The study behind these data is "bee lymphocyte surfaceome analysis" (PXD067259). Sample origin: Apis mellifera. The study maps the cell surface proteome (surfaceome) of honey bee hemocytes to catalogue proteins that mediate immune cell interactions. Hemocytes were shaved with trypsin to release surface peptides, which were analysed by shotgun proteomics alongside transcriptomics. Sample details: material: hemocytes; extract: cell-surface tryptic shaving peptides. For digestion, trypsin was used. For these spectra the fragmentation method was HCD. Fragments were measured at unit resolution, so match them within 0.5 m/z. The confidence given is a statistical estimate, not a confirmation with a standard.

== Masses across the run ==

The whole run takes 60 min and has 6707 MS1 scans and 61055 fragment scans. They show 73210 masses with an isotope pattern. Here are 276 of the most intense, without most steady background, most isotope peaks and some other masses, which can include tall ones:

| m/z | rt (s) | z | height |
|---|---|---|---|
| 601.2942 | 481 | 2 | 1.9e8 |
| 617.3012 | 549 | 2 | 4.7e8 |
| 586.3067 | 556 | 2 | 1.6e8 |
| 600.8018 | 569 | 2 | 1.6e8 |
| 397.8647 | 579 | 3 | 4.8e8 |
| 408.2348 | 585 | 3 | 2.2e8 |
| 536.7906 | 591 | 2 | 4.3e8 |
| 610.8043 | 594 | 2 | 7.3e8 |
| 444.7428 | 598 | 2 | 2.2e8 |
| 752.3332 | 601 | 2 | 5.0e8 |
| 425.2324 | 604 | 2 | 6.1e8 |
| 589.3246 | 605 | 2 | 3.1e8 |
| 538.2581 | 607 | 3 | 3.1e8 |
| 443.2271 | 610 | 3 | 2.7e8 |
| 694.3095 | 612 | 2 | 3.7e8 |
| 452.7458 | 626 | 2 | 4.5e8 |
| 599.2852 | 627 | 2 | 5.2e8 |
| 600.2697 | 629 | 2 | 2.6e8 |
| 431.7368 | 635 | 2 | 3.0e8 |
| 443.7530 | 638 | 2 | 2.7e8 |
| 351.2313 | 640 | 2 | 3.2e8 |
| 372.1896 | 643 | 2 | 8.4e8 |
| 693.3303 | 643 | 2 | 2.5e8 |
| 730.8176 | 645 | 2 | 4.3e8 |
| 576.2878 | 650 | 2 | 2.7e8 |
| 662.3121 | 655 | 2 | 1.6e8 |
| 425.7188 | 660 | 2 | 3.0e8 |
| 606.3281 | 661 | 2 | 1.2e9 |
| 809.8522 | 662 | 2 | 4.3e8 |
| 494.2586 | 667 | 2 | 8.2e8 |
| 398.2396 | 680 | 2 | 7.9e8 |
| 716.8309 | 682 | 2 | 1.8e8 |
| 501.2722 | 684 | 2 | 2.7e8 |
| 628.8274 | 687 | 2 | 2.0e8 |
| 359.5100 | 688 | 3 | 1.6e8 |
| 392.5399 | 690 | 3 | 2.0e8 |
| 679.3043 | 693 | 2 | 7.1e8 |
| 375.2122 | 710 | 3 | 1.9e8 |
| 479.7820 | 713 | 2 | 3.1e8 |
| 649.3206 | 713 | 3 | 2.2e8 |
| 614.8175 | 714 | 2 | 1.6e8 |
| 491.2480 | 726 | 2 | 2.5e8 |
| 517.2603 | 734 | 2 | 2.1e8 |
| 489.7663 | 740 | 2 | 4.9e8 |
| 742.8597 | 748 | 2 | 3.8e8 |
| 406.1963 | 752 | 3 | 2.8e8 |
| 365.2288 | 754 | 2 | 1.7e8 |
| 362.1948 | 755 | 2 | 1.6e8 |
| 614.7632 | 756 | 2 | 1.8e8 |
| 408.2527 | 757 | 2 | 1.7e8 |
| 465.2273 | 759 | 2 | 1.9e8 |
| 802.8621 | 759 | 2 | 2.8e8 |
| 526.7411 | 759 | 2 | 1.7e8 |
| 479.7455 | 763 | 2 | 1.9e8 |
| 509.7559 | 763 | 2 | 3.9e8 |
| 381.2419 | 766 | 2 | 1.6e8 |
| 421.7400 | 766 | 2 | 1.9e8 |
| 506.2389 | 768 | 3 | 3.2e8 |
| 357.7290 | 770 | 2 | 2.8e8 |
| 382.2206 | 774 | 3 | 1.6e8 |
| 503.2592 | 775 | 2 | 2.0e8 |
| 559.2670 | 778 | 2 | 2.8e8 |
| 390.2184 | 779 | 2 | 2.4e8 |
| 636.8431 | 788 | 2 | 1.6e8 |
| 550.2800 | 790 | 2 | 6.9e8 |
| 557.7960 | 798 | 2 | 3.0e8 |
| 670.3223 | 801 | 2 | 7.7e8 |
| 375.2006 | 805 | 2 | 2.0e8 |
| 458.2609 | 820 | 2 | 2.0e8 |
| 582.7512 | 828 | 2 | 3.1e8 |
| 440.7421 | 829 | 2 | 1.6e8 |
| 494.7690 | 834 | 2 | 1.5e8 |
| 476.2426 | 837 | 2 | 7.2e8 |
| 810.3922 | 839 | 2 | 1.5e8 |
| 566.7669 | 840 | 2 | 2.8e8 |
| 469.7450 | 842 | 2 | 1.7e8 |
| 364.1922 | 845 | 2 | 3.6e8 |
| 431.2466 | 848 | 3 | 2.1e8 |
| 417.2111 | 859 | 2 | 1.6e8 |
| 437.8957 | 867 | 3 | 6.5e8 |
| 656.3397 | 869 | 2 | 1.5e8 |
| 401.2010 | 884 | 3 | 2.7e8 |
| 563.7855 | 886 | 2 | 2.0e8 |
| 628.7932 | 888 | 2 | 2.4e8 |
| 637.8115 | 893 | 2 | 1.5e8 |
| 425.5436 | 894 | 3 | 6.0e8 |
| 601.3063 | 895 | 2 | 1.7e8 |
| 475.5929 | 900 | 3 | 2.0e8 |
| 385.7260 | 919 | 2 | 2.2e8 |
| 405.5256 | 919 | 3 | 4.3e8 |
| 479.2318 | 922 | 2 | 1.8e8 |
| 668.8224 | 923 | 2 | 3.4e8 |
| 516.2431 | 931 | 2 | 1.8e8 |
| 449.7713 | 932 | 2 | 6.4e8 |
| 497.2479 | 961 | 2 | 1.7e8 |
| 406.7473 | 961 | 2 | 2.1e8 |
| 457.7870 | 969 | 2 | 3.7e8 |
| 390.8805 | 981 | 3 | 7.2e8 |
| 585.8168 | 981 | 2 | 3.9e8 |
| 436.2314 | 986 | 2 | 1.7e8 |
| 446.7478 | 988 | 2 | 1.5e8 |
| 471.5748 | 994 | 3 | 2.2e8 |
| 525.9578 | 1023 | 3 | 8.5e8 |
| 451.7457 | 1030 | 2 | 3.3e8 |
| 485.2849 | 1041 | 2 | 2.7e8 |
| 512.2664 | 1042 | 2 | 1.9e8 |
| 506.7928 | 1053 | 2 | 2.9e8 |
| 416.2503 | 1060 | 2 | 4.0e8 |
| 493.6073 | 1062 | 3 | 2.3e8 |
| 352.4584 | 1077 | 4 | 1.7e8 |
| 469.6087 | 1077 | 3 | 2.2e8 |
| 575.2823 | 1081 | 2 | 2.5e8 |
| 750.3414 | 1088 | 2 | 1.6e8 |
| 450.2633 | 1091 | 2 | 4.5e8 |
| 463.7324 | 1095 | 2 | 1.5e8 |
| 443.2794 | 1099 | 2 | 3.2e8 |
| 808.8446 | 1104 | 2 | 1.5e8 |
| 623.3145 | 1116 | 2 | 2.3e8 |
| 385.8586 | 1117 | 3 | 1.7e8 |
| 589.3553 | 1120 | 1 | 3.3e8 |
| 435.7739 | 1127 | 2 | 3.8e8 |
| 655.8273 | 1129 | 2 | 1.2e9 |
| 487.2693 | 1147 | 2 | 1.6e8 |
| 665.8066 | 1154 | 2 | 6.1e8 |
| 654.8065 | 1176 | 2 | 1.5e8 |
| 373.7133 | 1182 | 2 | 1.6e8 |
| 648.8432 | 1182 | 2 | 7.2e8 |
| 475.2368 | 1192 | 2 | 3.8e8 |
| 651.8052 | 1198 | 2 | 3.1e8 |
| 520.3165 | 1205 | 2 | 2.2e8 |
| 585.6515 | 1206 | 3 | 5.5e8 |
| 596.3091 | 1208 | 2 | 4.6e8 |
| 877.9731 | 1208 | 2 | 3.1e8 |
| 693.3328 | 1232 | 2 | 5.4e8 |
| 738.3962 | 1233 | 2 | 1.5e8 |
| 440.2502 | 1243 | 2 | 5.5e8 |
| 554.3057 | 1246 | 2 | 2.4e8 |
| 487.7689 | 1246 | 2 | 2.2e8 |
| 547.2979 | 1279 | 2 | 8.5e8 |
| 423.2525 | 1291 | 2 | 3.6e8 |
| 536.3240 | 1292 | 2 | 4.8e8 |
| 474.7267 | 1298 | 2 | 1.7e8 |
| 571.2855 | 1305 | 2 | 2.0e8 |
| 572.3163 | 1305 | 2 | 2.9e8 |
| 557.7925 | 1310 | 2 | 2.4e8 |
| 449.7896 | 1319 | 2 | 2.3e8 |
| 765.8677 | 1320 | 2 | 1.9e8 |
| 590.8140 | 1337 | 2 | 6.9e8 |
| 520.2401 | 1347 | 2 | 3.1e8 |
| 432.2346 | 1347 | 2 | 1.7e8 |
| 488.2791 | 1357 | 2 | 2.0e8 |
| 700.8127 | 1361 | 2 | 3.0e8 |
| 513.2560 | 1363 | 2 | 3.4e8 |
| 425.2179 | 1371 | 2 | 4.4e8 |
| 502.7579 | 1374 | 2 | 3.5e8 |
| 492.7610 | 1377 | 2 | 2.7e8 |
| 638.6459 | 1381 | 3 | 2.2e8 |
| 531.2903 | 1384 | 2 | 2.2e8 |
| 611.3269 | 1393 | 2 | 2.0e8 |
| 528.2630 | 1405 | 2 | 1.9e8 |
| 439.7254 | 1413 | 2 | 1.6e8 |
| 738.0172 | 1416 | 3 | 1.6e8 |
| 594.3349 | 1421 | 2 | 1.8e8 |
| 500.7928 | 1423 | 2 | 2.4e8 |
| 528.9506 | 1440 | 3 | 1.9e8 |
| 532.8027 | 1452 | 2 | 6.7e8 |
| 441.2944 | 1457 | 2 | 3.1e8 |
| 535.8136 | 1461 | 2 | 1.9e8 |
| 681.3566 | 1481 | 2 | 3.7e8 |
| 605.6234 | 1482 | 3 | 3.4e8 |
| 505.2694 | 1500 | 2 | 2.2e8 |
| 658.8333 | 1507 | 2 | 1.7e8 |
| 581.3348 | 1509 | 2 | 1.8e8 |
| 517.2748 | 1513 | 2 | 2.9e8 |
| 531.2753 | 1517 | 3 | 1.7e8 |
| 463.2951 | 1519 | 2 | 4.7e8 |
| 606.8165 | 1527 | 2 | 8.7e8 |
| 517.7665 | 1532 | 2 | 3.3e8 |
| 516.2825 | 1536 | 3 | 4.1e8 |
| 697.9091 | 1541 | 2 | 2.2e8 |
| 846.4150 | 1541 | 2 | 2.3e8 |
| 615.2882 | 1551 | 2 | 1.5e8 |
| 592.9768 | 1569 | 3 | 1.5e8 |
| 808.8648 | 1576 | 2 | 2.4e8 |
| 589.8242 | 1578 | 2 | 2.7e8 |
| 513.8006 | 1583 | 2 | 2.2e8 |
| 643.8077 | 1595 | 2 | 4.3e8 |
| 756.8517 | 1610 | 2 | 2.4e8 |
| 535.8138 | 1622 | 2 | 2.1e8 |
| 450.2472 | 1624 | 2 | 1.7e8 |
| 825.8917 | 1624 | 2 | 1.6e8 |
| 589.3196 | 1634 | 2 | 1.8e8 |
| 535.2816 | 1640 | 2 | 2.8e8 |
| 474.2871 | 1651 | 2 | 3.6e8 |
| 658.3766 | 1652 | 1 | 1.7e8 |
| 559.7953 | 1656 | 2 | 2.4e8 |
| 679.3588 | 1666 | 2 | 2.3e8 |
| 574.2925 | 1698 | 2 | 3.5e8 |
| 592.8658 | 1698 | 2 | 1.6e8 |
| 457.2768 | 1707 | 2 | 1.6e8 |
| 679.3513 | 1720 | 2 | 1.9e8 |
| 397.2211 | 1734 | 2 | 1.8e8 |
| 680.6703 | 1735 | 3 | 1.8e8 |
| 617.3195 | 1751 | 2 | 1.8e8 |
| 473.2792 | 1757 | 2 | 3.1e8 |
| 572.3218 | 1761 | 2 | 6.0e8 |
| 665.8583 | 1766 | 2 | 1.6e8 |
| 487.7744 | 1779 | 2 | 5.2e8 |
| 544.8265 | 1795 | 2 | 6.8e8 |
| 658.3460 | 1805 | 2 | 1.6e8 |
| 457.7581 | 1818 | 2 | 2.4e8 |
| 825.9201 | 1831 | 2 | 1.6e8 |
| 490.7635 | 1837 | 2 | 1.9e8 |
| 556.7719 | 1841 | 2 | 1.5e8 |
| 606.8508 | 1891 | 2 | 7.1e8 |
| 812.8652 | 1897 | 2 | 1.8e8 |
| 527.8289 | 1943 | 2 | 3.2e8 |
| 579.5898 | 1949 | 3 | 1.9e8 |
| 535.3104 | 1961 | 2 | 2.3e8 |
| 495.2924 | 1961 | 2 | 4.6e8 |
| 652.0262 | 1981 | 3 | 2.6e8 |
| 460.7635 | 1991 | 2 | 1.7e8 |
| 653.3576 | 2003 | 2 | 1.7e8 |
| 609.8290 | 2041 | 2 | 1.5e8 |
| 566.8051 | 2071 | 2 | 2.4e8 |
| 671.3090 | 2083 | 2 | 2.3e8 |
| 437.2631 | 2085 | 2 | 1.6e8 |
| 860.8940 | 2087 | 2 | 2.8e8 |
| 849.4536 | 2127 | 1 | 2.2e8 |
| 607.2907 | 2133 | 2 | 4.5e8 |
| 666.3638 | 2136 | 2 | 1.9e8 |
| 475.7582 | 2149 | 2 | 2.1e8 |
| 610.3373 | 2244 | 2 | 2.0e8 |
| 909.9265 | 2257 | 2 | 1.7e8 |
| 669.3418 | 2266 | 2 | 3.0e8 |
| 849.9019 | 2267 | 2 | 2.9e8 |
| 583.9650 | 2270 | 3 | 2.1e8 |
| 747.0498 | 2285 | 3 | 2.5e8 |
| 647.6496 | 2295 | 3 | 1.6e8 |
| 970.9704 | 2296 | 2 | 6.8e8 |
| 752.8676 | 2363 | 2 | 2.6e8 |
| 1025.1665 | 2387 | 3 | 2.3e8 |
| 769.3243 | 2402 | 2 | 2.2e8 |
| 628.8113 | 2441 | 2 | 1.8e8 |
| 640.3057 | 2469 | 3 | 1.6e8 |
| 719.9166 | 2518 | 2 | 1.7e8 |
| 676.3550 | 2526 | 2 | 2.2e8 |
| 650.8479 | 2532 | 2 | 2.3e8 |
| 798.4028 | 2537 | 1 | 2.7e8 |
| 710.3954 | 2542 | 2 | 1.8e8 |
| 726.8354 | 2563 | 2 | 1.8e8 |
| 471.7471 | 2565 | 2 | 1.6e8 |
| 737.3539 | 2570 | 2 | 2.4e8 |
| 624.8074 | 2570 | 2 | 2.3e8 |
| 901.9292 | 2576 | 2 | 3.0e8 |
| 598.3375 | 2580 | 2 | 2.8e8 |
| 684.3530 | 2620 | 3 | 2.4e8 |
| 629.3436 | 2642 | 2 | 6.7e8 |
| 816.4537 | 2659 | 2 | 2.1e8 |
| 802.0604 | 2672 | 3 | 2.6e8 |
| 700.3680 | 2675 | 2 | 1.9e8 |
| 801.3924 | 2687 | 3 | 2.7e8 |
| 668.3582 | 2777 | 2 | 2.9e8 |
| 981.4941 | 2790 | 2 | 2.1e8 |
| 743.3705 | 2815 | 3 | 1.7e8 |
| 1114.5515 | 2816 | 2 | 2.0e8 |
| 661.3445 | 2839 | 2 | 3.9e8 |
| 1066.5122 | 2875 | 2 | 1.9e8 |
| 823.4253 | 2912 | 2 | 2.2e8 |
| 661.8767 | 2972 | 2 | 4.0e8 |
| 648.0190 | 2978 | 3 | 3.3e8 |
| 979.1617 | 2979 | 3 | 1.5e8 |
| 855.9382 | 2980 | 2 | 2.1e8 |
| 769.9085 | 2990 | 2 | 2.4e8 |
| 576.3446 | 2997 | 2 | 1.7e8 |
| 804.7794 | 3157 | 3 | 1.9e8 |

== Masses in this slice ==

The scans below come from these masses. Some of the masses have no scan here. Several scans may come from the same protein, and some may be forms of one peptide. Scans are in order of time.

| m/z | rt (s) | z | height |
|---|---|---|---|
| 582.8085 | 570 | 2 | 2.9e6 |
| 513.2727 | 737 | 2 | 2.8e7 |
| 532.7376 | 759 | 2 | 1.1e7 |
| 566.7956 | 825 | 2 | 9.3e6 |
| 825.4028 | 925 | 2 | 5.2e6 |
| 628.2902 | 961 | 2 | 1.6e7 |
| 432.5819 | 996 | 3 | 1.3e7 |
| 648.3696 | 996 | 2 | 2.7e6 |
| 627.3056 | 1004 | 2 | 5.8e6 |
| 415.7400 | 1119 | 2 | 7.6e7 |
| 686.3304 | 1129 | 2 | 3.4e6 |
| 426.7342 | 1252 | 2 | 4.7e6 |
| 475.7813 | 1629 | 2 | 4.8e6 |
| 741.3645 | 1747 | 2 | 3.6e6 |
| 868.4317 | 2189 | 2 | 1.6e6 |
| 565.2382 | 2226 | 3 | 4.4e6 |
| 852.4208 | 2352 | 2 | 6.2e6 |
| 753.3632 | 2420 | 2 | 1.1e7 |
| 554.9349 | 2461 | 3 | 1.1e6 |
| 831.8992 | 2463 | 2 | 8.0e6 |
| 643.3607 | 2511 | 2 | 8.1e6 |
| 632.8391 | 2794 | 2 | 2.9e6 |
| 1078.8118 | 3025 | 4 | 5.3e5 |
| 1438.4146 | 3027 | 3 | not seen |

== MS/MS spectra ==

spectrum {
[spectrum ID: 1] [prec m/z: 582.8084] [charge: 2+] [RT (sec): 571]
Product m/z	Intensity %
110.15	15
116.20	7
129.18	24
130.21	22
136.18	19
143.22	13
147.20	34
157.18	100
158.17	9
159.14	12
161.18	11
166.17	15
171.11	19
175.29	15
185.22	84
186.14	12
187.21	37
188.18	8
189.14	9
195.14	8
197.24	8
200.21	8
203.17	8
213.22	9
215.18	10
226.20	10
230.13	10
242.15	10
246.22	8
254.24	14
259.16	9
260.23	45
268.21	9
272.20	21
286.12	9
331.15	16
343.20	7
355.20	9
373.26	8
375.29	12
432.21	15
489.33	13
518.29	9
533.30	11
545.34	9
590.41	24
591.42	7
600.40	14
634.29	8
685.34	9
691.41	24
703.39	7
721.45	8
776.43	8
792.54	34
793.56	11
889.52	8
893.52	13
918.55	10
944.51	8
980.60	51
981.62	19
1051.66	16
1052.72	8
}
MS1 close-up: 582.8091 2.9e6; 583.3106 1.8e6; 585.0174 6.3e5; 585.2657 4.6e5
Annotated peaks: 147.20 -> y1; 260.23 -> y2; 375.29 -> y3; 489.33 -> y4; 590.41 -> y5; 691.41 -> y6; 792.54 -> y7; 893.52 -> y8; 980.60 -> y9; 1051.66 -> y10; 185.22 -> b2; 272.20 -> b3; 373.26 -> b4; 129.18 -> y1-H2O; 254.24 -> b3-H2O; 355.20 -> b4-H2O; 157.18 -> a2; 591.42 -> y5 13C; 793.56 -> y7 13C; 981.62 -> y9 13C; 1052.72 -> y10 13C
Sequences that fit:
#1 LASTTTTNDIK | near certain, 99%

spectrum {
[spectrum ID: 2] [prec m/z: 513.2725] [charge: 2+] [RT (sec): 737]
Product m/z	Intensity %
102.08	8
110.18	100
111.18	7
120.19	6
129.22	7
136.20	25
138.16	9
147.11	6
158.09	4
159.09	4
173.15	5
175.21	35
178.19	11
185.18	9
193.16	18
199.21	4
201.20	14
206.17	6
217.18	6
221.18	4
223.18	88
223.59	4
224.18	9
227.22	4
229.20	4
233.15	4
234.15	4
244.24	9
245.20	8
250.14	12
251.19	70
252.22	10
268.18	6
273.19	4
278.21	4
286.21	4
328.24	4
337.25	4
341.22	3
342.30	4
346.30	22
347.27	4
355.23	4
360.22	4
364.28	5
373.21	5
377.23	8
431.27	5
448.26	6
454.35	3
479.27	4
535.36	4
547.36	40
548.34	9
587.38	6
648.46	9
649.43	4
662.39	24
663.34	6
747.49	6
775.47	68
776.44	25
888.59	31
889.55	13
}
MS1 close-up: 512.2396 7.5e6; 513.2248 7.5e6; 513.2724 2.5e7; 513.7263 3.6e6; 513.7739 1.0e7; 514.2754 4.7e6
Annotated peaks: 175.21 -> y1; 377.23 -> y3; 448.26 -> y4; 547.36 -> y5; 662.39 -> y6; 775.47 -> y7; 888.59 -> y8; 251.19 -> b2; 364.28 -> b3; 479.27 -> b4; 649.43 -> b6; 158.09 -> y1-NH3; 273.19 -> y2-NH3; 360.22 -> y3-NH3; 431.27 -> y4-NH3; 233.15 -> b2-H2O; 346.30 -> b3-H2O; 223.18 -> a2; 548.34 -> y5 13C; 663.34 -> y6 13C; 776.44 -> y7 13C; 889.55 -> y8 13C
Sequences that fit:
#1 HLIDVASDR | near certain, 99%

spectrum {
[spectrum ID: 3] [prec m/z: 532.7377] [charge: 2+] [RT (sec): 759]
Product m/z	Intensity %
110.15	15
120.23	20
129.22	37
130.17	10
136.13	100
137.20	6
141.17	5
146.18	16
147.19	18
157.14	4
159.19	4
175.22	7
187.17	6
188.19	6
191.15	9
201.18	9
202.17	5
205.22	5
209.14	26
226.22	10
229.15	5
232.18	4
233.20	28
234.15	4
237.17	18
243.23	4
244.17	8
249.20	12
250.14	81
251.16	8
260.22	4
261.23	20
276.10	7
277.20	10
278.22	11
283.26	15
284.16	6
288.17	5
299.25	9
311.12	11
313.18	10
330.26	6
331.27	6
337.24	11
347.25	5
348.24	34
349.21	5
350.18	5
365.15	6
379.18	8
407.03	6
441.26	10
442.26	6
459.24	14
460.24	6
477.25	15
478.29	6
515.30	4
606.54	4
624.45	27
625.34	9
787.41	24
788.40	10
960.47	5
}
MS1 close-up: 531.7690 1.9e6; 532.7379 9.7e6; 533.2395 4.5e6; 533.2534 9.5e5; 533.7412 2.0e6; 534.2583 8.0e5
Annotated peaks: 147.19 -> y1; 261.23 -> y2; 348.24 -> y3; 477.25 -> y4; 624.45 -> y5; 787.41 -> y6; 278.22 -> b2; 441.26 -> b3; 129.22 -> y1-H2O; 243.23 -> y2-H2O; 244.17 -> y2-NH3; 330.26 -> y3-H2O; 459.24 -> y4-H2O; 260.22 -> b2-H2O; 250.14 -> a2; 120.23 -> imm. F; 136.13 -> imm. Y; 478.29 -> y4 13C; 625.34 -> y5 13C; 788.40 -> y6 13C
Sequences that fit:
#1 NYYFESNK | near certain, 99%

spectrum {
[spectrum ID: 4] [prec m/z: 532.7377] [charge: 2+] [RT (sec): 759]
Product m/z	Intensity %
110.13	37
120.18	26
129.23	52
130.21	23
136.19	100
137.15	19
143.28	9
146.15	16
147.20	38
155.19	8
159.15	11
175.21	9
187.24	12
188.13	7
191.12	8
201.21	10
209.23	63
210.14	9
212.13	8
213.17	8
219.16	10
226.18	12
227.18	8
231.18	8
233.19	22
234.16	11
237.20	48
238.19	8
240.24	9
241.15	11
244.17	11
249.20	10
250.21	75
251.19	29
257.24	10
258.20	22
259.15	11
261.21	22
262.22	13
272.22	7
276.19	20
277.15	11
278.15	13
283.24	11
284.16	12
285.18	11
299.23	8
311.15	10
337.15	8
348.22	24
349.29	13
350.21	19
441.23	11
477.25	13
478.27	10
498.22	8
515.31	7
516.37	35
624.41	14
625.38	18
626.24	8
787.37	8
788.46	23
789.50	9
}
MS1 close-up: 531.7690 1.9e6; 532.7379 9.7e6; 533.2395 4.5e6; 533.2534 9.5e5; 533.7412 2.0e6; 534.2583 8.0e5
Same precursor as scan 3 and at about the same time. Recurring here: scan 3's b2, b3, y1, y2, y3, y4 and y5.
Annotated peaks: 147.20 -> y1; 261.21 -> y2; 348.22 -> y3; 477.25 -> y4; 624.41 -> y5; 278.15 -> b2; 441.23 -> b3; 129.23 -> y1-H2O; 244.17 -> y2-NH3; 250.21 -> a2; 120.18 -> imm. F; 136.19 -> imm. Y
Sequences that fit:
#1 NYYFESNK | near certain, 99%

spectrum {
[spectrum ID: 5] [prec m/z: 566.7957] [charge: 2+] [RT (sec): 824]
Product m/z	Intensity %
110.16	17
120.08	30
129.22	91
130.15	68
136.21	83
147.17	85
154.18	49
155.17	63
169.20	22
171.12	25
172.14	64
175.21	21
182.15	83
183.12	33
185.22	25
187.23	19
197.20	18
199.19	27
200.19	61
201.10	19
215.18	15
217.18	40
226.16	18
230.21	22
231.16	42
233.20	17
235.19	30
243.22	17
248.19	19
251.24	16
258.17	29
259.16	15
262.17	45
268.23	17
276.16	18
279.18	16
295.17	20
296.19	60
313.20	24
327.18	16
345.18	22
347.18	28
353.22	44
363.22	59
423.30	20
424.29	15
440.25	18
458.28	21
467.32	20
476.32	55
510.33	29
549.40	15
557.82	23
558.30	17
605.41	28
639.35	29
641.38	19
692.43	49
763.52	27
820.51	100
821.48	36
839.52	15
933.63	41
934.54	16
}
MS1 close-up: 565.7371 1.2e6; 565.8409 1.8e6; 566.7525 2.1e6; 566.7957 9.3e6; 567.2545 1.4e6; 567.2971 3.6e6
Annotated peaks: 147.17 -> y1; 262.17 -> y2; 363.22 -> y3; 476.32 -> y4; 605.41 -> y5; 692.43 -> y6; 763.52 -> y7; 820.51 -> y8; 933.63 -> y9; 467.32 -> y9^2; 200.19 -> b2; 313.20 -> b3; 129.22 -> y1-H2O; 182.15 -> b2-H2O; 295.17 -> b3-H2O; 296.19 -> b3-NH3; 353.22 -> b4-NH3; 423.30 -> b5-H2O; 510.33 -> b6-H2O; 639.35 -> b7-H2O; 172.14 -> a2; 458.28 -> y4-H2O or y9-H2O^2; 557.82 -> precursor-H2O^2; 821.48 -> y8 13C; 934.54 -> y9 13C
Sequences that fit:
#1 QALGASELTDK | near certain, 99%

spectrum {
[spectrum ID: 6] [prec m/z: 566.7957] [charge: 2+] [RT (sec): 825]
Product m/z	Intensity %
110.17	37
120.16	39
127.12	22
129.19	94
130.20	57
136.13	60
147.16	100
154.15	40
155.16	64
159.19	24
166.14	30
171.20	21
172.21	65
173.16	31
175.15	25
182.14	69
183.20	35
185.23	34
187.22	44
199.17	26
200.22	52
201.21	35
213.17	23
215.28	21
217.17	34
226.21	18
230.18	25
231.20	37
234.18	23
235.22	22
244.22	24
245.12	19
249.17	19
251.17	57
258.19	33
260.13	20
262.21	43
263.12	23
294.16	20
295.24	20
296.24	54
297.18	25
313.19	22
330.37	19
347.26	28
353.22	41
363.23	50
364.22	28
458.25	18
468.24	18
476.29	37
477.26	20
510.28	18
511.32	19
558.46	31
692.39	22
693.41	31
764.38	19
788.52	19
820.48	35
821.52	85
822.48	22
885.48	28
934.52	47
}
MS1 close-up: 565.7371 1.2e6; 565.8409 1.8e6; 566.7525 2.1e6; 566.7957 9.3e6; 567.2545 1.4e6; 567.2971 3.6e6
Same precursor as scan 5 and at about the same time. Recurring here: scan 5's b2, b3, y1, y2, y3, y4, y6 and y8.
Annotated peaks: 147.16 -> y1; 262.21 -> y2; 363.23 -> y3; 476.29 -> y4; 692.39 -> y6; 820.48 -> y8; 200.22 -> b2; 313.19 -> b3; 129.19 -> y1-H2O; 244.22 -> y2-H2O; 182.14 -> b2-H2O; 295.24 -> b3-H2O; 296.24 -> b3-NH3; 353.22 -> b4-NH3; 510.28 -> b6-H2O; 511.32 -> b6-NH3; 172.21 -> a2; 458.25 -> y4-H2O or y9-H2O^2
Sequences that fit:
#1 QALGASELTDK | near certain, 99%

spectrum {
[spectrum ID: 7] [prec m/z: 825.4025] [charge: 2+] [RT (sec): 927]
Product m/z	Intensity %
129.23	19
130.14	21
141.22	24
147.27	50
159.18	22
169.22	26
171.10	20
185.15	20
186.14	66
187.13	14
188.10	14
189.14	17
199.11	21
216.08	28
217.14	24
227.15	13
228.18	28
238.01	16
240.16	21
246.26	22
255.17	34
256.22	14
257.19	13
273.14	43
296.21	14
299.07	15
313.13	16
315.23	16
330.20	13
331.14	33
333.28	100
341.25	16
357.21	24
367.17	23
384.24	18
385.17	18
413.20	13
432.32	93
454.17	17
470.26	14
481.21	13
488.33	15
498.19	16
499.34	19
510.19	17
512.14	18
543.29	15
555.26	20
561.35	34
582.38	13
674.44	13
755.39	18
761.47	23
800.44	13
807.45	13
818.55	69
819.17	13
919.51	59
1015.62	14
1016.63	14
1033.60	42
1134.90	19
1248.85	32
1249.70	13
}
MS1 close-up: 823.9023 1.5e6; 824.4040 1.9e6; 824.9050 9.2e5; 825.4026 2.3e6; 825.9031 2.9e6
Annotated peaks: 147.27 -> y1; 246.26 -> y2; 333.28 -> y3; 432.32 -> y4; 561.35 -> y5; 674.44 -> y6; 761.47 -> y7; 818.55 -> y8; 919.51 -> y9; 1033.60 -> y10; 1248.85 -> y12; 186.14 -> b2; 273.14 -> b3; 129.23 -> y1-H2O; 130.14 -> y1-NH3; 228.18 -> y2-H2O; 315.23 -> y3-H2O; 1015.62 -> y10-H2O; 255.17 -> b3-H2O; 384.24 -> b4-H2O; 498.19 -> b5-H2O; 488.33 -> a5; 1249.70 -> y12 13C
Sequences that fit:
#1 ANSENTNTGSLEVSVK | near certain, 99%

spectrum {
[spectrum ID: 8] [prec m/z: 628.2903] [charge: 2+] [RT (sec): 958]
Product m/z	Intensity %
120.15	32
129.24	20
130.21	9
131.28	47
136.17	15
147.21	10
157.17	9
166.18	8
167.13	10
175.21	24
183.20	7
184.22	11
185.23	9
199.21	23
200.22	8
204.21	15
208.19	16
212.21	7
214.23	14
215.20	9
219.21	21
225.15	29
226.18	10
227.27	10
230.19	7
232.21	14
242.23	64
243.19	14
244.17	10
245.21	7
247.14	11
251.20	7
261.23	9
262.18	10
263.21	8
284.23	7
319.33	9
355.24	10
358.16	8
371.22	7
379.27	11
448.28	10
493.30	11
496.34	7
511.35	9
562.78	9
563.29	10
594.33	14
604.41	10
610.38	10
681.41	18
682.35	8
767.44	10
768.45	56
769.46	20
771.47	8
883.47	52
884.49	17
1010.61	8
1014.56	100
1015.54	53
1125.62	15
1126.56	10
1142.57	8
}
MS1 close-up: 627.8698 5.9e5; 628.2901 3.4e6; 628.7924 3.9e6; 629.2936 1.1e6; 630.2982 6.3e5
Annotated peaks: 175.21 -> y1; 232.21 -> y2; 379.27 -> y3; 493.30 -> y4; 594.33 -> y5; 681.41 -> y6; 768.45 -> y7; 883.47 -> y8; 1014.56 -> y9; 1142.57 -> y10; 242.23 -> b2; 157.17 -> y1-H2O; 225.15 -> b2-NH3; 355.24 -> b3-H2O; 214.23 -> a2 or y2-H2O; 120.15 -> imm. F; 682.35 -> y6 13C; 769.46 -> y7 13C; 884.49 -> y8 13C; 1015.54 -> y9 13C
Sequences that fit:
#1 IQMDSSTNFGR | near certain, 99%

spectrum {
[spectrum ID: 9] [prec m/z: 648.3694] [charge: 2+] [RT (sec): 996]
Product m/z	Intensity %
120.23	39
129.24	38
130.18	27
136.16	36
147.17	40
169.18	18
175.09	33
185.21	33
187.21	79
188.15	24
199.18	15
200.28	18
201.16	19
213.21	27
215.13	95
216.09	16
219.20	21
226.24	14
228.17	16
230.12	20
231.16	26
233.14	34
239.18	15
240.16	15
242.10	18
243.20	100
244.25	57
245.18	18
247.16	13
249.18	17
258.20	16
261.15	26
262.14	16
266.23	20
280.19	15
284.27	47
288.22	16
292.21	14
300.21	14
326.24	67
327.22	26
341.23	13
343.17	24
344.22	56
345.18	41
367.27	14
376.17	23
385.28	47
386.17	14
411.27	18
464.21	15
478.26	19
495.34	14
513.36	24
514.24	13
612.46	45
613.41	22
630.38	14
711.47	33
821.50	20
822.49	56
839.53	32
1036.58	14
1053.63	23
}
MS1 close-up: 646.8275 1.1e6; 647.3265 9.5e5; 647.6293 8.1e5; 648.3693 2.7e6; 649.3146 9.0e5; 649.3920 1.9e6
Annotated peaks: 147.17 -> y1; 284.27 -> y2; 385.28 -> y3; 513.36 -> y4; 612.46 -> y5; 711.47 -> y6; 839.53 -> y7; 1053.63 -> y9; 243.20 -> b2; 344.22 -> b3; 129.24 -> y1-H2O; 266.23 -> y2-H2O; 367.27 -> y3-H2O; 495.34 -> y4-H2O; 821.50 -> y7-H2O; 326.24 -> b3-H2O; 215.13 -> a2; 386.17 -> y3 13C; 613.41 -> y5 13C
Sequences that fit:
#1 LETIQVVQTHK | near certain, 99%

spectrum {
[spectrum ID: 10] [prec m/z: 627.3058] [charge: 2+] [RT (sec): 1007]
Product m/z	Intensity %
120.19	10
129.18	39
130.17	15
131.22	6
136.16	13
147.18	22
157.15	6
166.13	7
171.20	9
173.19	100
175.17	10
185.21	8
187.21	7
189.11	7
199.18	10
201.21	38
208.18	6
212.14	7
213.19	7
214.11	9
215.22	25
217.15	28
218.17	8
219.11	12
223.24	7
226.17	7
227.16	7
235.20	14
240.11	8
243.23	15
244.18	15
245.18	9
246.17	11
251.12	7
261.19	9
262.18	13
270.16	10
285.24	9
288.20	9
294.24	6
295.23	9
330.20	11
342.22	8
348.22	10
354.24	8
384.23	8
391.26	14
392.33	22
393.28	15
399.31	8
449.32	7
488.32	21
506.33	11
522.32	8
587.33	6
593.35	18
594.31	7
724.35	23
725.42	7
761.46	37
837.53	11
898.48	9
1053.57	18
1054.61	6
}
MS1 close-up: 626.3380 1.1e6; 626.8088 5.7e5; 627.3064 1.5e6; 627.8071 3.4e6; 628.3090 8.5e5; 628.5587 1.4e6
Annotated peaks: 147.18 -> y1; 261.19 -> y2; 348.22 -> y3; 449.32 -> y4; 506.33 -> y5; 593.35 -> y6; 724.35 -> y7; 837.53 -> y8; 1053.57 -> y10; 201.21 -> b2; 288.20 -> b3; 129.18 -> y1-H2O; 243.23 -> y2-H2O; 330.20 -> y3-H2O; 488.32 -> y5-H2O; 270.16 -> b3-H2O; 399.31 -> b4-H2O; 173.19 -> a2; 594.31 -> y6 13C; 725.42 -> y7 13C; 1054.61 -> y10 13C
Sequences that fit:
#1 SISEIMSGTSNK | near certain, 99%

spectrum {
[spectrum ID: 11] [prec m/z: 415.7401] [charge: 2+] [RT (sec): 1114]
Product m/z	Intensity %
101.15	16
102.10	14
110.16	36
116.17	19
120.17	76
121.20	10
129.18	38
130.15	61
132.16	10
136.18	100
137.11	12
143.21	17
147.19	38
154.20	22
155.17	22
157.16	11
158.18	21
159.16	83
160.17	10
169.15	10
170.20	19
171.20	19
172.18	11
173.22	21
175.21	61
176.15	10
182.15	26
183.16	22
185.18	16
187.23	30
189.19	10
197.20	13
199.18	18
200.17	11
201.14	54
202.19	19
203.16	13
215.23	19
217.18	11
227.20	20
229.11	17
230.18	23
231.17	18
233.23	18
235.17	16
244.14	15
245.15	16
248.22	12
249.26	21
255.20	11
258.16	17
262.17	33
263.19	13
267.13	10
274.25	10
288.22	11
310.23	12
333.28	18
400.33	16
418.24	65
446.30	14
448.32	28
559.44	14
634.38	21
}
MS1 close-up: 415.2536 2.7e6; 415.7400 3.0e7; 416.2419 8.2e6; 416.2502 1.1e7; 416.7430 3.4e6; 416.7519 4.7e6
Annotated peaks: 175.21 -> y1; 262.17 -> y2; 418.24 -> y4; 187.23 -> b2; 157.16 -> y1-H2O; 169.15 -> b2-H2O; 159.16 -> a2
Sequences that fit:
#1 EGLLGVSR | toss-up, 60%

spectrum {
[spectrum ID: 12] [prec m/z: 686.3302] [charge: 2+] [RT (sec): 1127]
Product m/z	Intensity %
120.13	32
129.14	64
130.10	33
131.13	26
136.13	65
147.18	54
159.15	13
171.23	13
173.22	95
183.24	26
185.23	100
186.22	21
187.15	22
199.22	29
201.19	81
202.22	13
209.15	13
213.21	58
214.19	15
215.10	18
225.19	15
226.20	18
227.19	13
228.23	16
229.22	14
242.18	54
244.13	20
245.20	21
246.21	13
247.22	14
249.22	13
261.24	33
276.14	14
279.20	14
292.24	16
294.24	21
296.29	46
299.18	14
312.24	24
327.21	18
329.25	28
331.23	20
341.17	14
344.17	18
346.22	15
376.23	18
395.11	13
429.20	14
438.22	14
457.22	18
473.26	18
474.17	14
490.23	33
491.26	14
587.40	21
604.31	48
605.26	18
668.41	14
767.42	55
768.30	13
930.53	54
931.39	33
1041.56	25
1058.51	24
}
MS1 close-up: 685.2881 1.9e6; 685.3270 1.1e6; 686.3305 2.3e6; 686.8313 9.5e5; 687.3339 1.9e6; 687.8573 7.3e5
Annotated peaks: 147.18 -> y1; 261.24 -> y2; 376.23 -> y3; 490.23 -> y4; 604.31 -> y5; 767.42 -> y6; 930.53 -> y7; 1058.51 -> y8; 201.19 -> b2; 129.14 -> y1-H2O; 473.26 -> y4-NH3; 183.24 -> b2-H2O; 296.29 -> b3-H2O; 587.40 -> b5-H2O; 173.22 -> a2; 136.13 -> imm. Y; 491.26 -> y4 13C; 605.26 -> y5 13C; 768.30 -> y6 13C; 931.39 -> y7 13C
Sequences that fit:
#1 ISLQYYNNDNK | near certain, 99%

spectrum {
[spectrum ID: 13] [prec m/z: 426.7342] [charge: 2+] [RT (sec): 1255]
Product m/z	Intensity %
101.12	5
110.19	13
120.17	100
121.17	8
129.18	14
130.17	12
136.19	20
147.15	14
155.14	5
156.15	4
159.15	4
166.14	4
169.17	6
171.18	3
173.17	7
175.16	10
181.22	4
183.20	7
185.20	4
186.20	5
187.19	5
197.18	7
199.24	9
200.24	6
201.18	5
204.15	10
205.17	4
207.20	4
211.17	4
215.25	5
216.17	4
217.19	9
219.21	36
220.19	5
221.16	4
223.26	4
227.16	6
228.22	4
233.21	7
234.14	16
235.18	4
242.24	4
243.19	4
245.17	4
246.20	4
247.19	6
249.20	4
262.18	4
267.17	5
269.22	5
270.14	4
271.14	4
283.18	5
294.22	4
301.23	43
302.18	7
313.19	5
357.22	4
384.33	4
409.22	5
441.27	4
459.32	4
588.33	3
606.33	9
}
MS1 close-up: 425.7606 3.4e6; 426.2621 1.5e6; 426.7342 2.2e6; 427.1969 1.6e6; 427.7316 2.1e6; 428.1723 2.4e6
Annotated peaks: 147.15 -> y1; 204.15 -> y2; 301.23 -> y3; 459.32 -> y5; 606.33 -> y6; 247.19 -> b2; 129.18 -> y1-H2O; 186.20 -> y2-H2O; 283.18 -> y3-H2O; 441.27 -> y5-H2O; 588.33 -> y6-H2O; 219.21 -> a2
Sequences that fit:
#1 FVFGTPGK | near certain, 99%

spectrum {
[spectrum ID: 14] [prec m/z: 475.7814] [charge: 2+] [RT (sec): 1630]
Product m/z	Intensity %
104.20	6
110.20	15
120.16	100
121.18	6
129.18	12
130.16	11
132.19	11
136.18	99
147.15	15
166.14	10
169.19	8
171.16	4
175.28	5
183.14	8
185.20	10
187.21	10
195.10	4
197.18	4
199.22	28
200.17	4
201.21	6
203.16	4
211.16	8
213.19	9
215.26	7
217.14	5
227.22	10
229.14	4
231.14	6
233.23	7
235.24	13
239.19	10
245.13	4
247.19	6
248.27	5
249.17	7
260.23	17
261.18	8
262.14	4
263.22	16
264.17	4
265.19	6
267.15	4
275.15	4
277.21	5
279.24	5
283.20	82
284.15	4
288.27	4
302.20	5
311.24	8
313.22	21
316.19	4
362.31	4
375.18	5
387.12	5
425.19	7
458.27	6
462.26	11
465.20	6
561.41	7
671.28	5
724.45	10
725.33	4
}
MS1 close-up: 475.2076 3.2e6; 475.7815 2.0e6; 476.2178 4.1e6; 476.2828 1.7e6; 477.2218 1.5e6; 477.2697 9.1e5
Annotated peaks: 147.15 -> y1; 260.23 -> y2; 375.18 -> y3; 462.26 -> y4; 561.41 -> y5; 724.45 -> y6; 227.22 -> b2; 129.18 -> y1-H2O; 199.22 -> a2; 362.31 -> a3; 136.18 -> imm. Y; 725.33 -> y6 13C
Sequences that fit:
#1 LLYVSDLK | near certain, 99%

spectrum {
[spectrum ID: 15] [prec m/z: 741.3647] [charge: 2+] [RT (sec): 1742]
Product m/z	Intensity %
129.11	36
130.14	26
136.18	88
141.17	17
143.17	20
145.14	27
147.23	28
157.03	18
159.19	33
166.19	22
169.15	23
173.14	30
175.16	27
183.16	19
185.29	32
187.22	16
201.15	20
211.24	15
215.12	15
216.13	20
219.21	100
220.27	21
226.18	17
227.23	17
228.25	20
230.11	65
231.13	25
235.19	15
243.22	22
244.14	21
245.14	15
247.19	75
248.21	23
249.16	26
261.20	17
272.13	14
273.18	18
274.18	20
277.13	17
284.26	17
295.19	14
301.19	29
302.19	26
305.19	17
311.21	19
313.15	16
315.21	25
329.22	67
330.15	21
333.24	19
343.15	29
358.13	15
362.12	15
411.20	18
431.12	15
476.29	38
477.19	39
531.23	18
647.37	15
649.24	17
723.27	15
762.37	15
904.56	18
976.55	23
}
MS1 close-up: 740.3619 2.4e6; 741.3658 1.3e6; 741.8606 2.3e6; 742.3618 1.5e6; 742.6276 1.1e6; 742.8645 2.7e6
Annotated peaks: 175.16 -> y1; 333.24 -> y3; 647.37 -> y6; 762.37 -> y7; 976.55 -> y9; 173.14 -> b2; 230.11 -> b3; 343.15 -> b4; 145.14 -> a2; 315.21 -> a4 or y3-H2O; 136.18 -> imm. Y
Sequences that fit:
#1 DGGLYITDVTNASR | very likely, 90%

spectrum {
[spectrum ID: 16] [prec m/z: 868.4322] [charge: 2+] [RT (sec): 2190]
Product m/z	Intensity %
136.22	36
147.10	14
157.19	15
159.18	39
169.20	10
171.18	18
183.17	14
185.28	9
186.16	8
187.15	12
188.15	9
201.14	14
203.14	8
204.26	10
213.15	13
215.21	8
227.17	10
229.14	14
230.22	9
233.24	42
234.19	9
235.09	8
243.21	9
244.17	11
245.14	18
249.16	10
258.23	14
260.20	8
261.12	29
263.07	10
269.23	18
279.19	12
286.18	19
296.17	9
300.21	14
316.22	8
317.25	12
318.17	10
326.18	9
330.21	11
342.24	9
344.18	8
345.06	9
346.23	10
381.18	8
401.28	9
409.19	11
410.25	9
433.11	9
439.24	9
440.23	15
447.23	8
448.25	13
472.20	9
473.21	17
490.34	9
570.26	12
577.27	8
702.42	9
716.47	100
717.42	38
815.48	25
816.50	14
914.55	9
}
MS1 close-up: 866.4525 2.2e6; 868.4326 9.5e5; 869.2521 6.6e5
Annotated peaks: 147.10 -> y1; 260.20 -> y2; 317.25 -> y3; 448.25 -> y4; 716.47 -> y7; 815.48 -> y8; 914.55 -> y9; 261.12 -> b2; 300.21 -> y3-NH3; 330.21 -> b3-H2O; 233.24 -> a2; 243.21 -> y2-NH3 or b2-H2O; 717.42 -> y7 13C; 816.50 -> y8 13C
Sequences that fit:
#1 FLSTEDEVVPGNMGLK | near certain, 99%

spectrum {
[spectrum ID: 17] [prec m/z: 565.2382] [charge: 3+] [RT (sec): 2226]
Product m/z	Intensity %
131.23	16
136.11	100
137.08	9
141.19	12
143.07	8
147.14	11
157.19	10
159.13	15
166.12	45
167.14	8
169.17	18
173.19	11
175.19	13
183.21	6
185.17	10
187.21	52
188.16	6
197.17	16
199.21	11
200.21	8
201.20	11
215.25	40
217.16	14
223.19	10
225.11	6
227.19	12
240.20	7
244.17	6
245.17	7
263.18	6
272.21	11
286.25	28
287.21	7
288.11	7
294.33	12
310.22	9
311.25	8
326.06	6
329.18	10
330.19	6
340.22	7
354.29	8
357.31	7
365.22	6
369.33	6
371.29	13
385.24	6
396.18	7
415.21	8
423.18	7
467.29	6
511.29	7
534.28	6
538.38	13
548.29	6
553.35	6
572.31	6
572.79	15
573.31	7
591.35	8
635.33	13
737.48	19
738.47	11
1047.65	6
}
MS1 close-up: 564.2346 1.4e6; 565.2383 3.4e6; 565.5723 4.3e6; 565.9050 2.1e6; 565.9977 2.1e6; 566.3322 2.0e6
Annotated peaks: -
Sequences that fit: unidentified

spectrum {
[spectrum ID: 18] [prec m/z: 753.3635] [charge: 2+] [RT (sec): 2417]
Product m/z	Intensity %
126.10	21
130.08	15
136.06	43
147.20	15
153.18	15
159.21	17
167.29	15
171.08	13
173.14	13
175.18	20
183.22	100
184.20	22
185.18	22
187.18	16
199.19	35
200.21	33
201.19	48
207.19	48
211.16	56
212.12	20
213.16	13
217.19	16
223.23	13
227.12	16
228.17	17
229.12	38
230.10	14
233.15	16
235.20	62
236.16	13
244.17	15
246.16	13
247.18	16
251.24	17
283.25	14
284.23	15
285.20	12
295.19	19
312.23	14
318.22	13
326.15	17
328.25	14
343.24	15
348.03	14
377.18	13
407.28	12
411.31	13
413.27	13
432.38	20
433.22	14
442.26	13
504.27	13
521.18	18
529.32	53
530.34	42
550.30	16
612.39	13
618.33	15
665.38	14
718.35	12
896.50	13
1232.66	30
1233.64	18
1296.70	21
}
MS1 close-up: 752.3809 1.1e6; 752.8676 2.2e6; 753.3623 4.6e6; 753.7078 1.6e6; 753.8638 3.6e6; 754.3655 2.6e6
Annotated peaks: -
Sequences that fit: unidentified

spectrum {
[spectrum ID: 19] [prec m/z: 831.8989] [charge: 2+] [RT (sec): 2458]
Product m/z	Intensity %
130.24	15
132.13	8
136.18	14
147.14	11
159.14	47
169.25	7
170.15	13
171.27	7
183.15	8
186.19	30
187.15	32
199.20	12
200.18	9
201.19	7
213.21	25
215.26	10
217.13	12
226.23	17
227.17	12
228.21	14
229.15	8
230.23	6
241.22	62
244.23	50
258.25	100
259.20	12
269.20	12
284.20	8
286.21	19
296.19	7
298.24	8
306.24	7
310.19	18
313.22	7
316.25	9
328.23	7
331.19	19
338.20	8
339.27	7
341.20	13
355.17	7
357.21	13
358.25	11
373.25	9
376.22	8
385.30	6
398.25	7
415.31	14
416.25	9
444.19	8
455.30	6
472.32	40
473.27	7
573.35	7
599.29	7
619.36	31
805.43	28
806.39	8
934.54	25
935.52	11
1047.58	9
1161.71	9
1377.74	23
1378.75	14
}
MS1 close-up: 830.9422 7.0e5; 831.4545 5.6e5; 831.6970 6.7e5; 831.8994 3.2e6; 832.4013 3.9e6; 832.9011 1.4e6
Annotated peaks: 147.14 -> y1; 244.23 -> y2; 358.25 -> y3; 415.31 -> y4; 472.32 -> y5; 619.36 -> y6; 805.43 -> y7; 934.54 -> y8; 1047.58 -> y9; 1161.71 -> y10; 1377.74 -> y12; 286.21 -> b2; 373.25 -> b3; 130.24 -> y1-NH3; 226.23 -> y2-H2O; 341.20 -> y3-NH3; 398.25 -> y4-NH3; 455.30 -> y5-NH3; 269.20 -> b2-NH3; 355.17 -> b3-H2O; 599.29 -> b5-NH3; 258.25 -> a2; 473.27 -> y5 13C; 806.39 -> y7 13C; 935.52 -> y8 13C; 1378.75 -> y12 13C
Sequences that fit:
#1 WVSENIEWFGGNPK | near certain, 99%

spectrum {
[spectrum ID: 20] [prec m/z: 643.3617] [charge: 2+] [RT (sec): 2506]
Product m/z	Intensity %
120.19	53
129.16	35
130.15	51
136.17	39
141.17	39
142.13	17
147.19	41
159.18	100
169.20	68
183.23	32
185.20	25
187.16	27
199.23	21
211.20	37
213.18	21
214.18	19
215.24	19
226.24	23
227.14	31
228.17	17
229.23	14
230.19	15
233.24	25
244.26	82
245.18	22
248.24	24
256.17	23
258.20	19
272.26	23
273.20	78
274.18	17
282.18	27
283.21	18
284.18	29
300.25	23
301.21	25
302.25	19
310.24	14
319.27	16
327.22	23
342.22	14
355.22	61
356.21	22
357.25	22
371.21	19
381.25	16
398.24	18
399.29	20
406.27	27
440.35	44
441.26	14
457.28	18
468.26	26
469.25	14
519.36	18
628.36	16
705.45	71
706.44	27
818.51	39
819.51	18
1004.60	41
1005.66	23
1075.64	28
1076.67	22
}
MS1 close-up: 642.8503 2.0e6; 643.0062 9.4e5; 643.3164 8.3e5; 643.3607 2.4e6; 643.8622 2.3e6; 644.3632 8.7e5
Annotated peaks: 147.19 -> y1; 248.24 -> y2; 319.27 -> y3; 406.27 -> y4; 519.36 -> y5; 705.45 -> y7; 818.51 -> y8; 1004.60 -> y9; 1075.64 -> y10; 211.20 -> b2; 282.18 -> b3; 468.26 -> b4; 129.16 -> y1-H2O; 130.15 -> y1-NH3; 230.19 -> y2-H2O; 301.21 -> y3-H2O; 183.23 -> a2; 440.35 -> a4; 159.18 -> imm. W; 706.44 -> y7 13C; 819.51 -> y8 13C; 1005.66 -> y9 13C; 1076.67 -> y10 13C
Sequences that fit:
#1 IPAWIGELSATK | near certain, 99%

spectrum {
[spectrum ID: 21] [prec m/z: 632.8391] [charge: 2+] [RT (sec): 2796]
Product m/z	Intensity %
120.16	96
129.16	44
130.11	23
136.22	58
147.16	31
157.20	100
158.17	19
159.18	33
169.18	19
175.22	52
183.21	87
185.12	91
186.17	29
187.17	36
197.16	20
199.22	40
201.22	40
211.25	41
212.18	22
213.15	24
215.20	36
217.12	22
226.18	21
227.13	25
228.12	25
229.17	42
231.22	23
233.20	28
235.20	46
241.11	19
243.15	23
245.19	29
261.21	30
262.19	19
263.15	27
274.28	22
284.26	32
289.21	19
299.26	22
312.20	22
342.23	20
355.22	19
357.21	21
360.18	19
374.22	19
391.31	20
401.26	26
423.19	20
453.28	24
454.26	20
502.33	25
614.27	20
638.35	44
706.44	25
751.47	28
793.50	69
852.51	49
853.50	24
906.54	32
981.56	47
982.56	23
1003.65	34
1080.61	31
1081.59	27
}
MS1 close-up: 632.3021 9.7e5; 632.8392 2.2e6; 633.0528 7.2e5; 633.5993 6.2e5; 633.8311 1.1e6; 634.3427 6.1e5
Annotated peaks: 175.22 -> y1; 453.28 -> y3; 638.35 -> y5; 751.47 -> y6; 852.51 -> y7; 981.56 -> y8; 1080.61 -> y9; 185.12 -> b2; 284.26 -> b3; 289.21 -> y2-NH3; 157.20 -> a2; 120.16 -> imm. F; 853.50 -> y7 13C; 982.56 -> y8 13C; 1081.59 -> y9 13C
Sequences that fit:
#1 AIVETLANFMR | near certain, 99%

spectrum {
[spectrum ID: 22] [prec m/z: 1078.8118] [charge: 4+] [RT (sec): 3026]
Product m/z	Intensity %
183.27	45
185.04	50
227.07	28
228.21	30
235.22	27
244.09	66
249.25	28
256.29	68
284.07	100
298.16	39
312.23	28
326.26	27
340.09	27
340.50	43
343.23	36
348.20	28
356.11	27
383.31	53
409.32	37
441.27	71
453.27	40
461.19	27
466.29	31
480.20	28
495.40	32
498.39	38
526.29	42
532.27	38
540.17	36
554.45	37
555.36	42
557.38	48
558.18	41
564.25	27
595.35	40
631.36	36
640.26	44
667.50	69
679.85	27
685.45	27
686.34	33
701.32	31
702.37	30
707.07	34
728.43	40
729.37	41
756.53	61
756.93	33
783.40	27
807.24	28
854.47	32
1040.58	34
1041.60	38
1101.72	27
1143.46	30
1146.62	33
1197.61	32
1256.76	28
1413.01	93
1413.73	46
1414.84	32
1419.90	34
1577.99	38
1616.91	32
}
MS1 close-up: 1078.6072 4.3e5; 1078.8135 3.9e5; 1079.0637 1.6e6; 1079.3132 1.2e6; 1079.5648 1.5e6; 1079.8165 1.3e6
Annotated peaks: 557.38 -> y5; 685.45 -> y6; 343.23 -> y6^2; 756.53 -> y7; 1413.01 -> y13; 707.07 -> y13^2; 783.40 -> y22^3; 312.23 -> b3; 441.27 -> b4; 554.45 -> b5; 667.50 -> b6; 1040.58 -> b10
Sequences that fit:
#1 TPIEIINSGDVQDVPWVTGVTSEEGLYPVAEFIAKPEALK | very likely, 90%

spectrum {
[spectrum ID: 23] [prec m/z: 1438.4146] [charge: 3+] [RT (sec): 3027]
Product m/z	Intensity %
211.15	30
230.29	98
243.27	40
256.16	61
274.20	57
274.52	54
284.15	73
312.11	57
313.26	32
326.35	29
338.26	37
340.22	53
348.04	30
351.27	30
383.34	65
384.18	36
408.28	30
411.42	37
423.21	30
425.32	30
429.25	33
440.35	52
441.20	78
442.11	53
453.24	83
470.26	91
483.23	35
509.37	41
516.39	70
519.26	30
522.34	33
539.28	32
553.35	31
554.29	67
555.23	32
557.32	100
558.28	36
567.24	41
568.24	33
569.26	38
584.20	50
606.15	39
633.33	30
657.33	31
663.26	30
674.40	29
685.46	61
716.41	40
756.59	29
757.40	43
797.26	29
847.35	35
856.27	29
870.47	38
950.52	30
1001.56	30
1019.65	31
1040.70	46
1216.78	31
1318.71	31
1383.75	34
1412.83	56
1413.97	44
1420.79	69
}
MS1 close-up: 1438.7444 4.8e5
Annotated peaks: 557.32 -> y5; 685.46 -> y6; 756.59 -> y7; 1216.78 -> y11; 1412.83 -> y13; 312.11 -> b3; 441.20 -> b4; 554.29 -> b5; 423.21 -> b4-H2O; 284.15 -> a3; 555.23 -> b5 13C; 558.28 -> y5 13C; 1413.97 -> y13 13C
Sequences that fit:
#1 TPIEIINSGDVQDVPWVTGVTSEEGLYPVAEFIAKPEALK picked at isotope +1 | very likely, 90%

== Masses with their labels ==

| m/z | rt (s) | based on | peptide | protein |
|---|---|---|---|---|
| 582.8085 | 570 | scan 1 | LASTTTTNDIK | Jhe |
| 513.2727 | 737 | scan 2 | HLIDVASDR | Jhe |
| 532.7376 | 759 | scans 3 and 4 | NYYFESNK | Jhe |
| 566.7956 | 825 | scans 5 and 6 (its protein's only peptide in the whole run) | QALGASELTDK | Aquaporin AQPAn.G isoform X1 (A0A7M7GXI0) (rests on one peptide) |
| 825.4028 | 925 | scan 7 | ANSENTNTGSLEVSVK | RANBP2-like and GRIP domain-containing protein 5/6 isoform X1 (A0A7M7LNT8) |
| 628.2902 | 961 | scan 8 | IQMDSSTNFGR | Jhe |
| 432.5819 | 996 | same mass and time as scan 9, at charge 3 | LETIQVVQTHK | RANBP2-like and GRIP domain-containing protein 5/6 isoform X1 (A0A7M7LNT8) |
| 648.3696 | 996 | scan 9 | LETIQVVQTHK | RANBP2-like and GRIP domain-containing protein 5/6 isoform X1 (A0A7M7LNT8) |
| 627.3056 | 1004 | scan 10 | SISEIMSGTSNK | Jhe |
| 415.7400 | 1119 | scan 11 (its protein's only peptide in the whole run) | EGLLGVSR (uncertain) | Splicing factor Cactin (A0A7M7L947), if the peptide is right (rests on one peptide) |
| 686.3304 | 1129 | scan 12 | ISLQYYNNDNK | RANBP2-like and GRIP domain-containing protein 5/6 isoform X1 (A0A7M7LNT8) |
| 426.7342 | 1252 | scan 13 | FVFGTPGK | RANBP2-like and GRIP domain-containing protein 5/6 isoform X1 (A0A7M7LNT8) |
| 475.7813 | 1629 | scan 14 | LLYVSDLK | alpha-1,2-Mannosidase (A0A7M7MGP7) |
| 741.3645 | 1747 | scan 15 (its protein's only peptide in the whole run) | DGGLYITDVTNASR | glycerol kinase (A0A7M7MTW2) (rests on one peptide) |
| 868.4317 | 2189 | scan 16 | FLSTEDEVVPGNMGLK | Jhe |
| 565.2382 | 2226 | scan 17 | unknown | - |
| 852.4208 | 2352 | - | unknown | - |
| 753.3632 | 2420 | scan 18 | unknown | - |
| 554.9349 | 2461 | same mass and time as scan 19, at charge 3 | WVSENIEWFGGNPK | Jhe |
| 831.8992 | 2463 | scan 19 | WVSENIEWFGGNPK | Jhe |
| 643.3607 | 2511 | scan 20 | IPAWIGELSATK | Jhe |
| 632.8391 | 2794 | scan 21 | AIVETLANFMR | Jhe |
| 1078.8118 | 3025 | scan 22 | TPIEIINSGDVQDVPWVTGVTSEEGLYPVAEFIAKPEALK | Jhe |
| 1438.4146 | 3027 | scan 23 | TPIEIINSGDVQDVPWVTGVTSEEGLYPVAEFIAKPEALK picked at isotope +1 | Jhe |

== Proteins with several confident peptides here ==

- Scans 1, 2, 3, 4, 8, 10, 16, 19, 20, 21, 22 and 23: 10 peptides of Carboxylic ester hydrolase (Jhe, Q76LA5). These scans cover residues 69-80, 165-180, 188-201, 280-290, 319-358, 392-399, 407-415, 448-459, 477-487 and 533-543 of its 567 residues.
- Scans 7, 9, 12 and 13: 4 peptides of RANBP2-like and GRIP domain-containing protein 5/6 isoform X1 (LOC726272, A0A7M7LNT8). These scans cover residues 1549-1559, 1665-1675, 1841-1848 and 2317-2332 of its 2800 residues.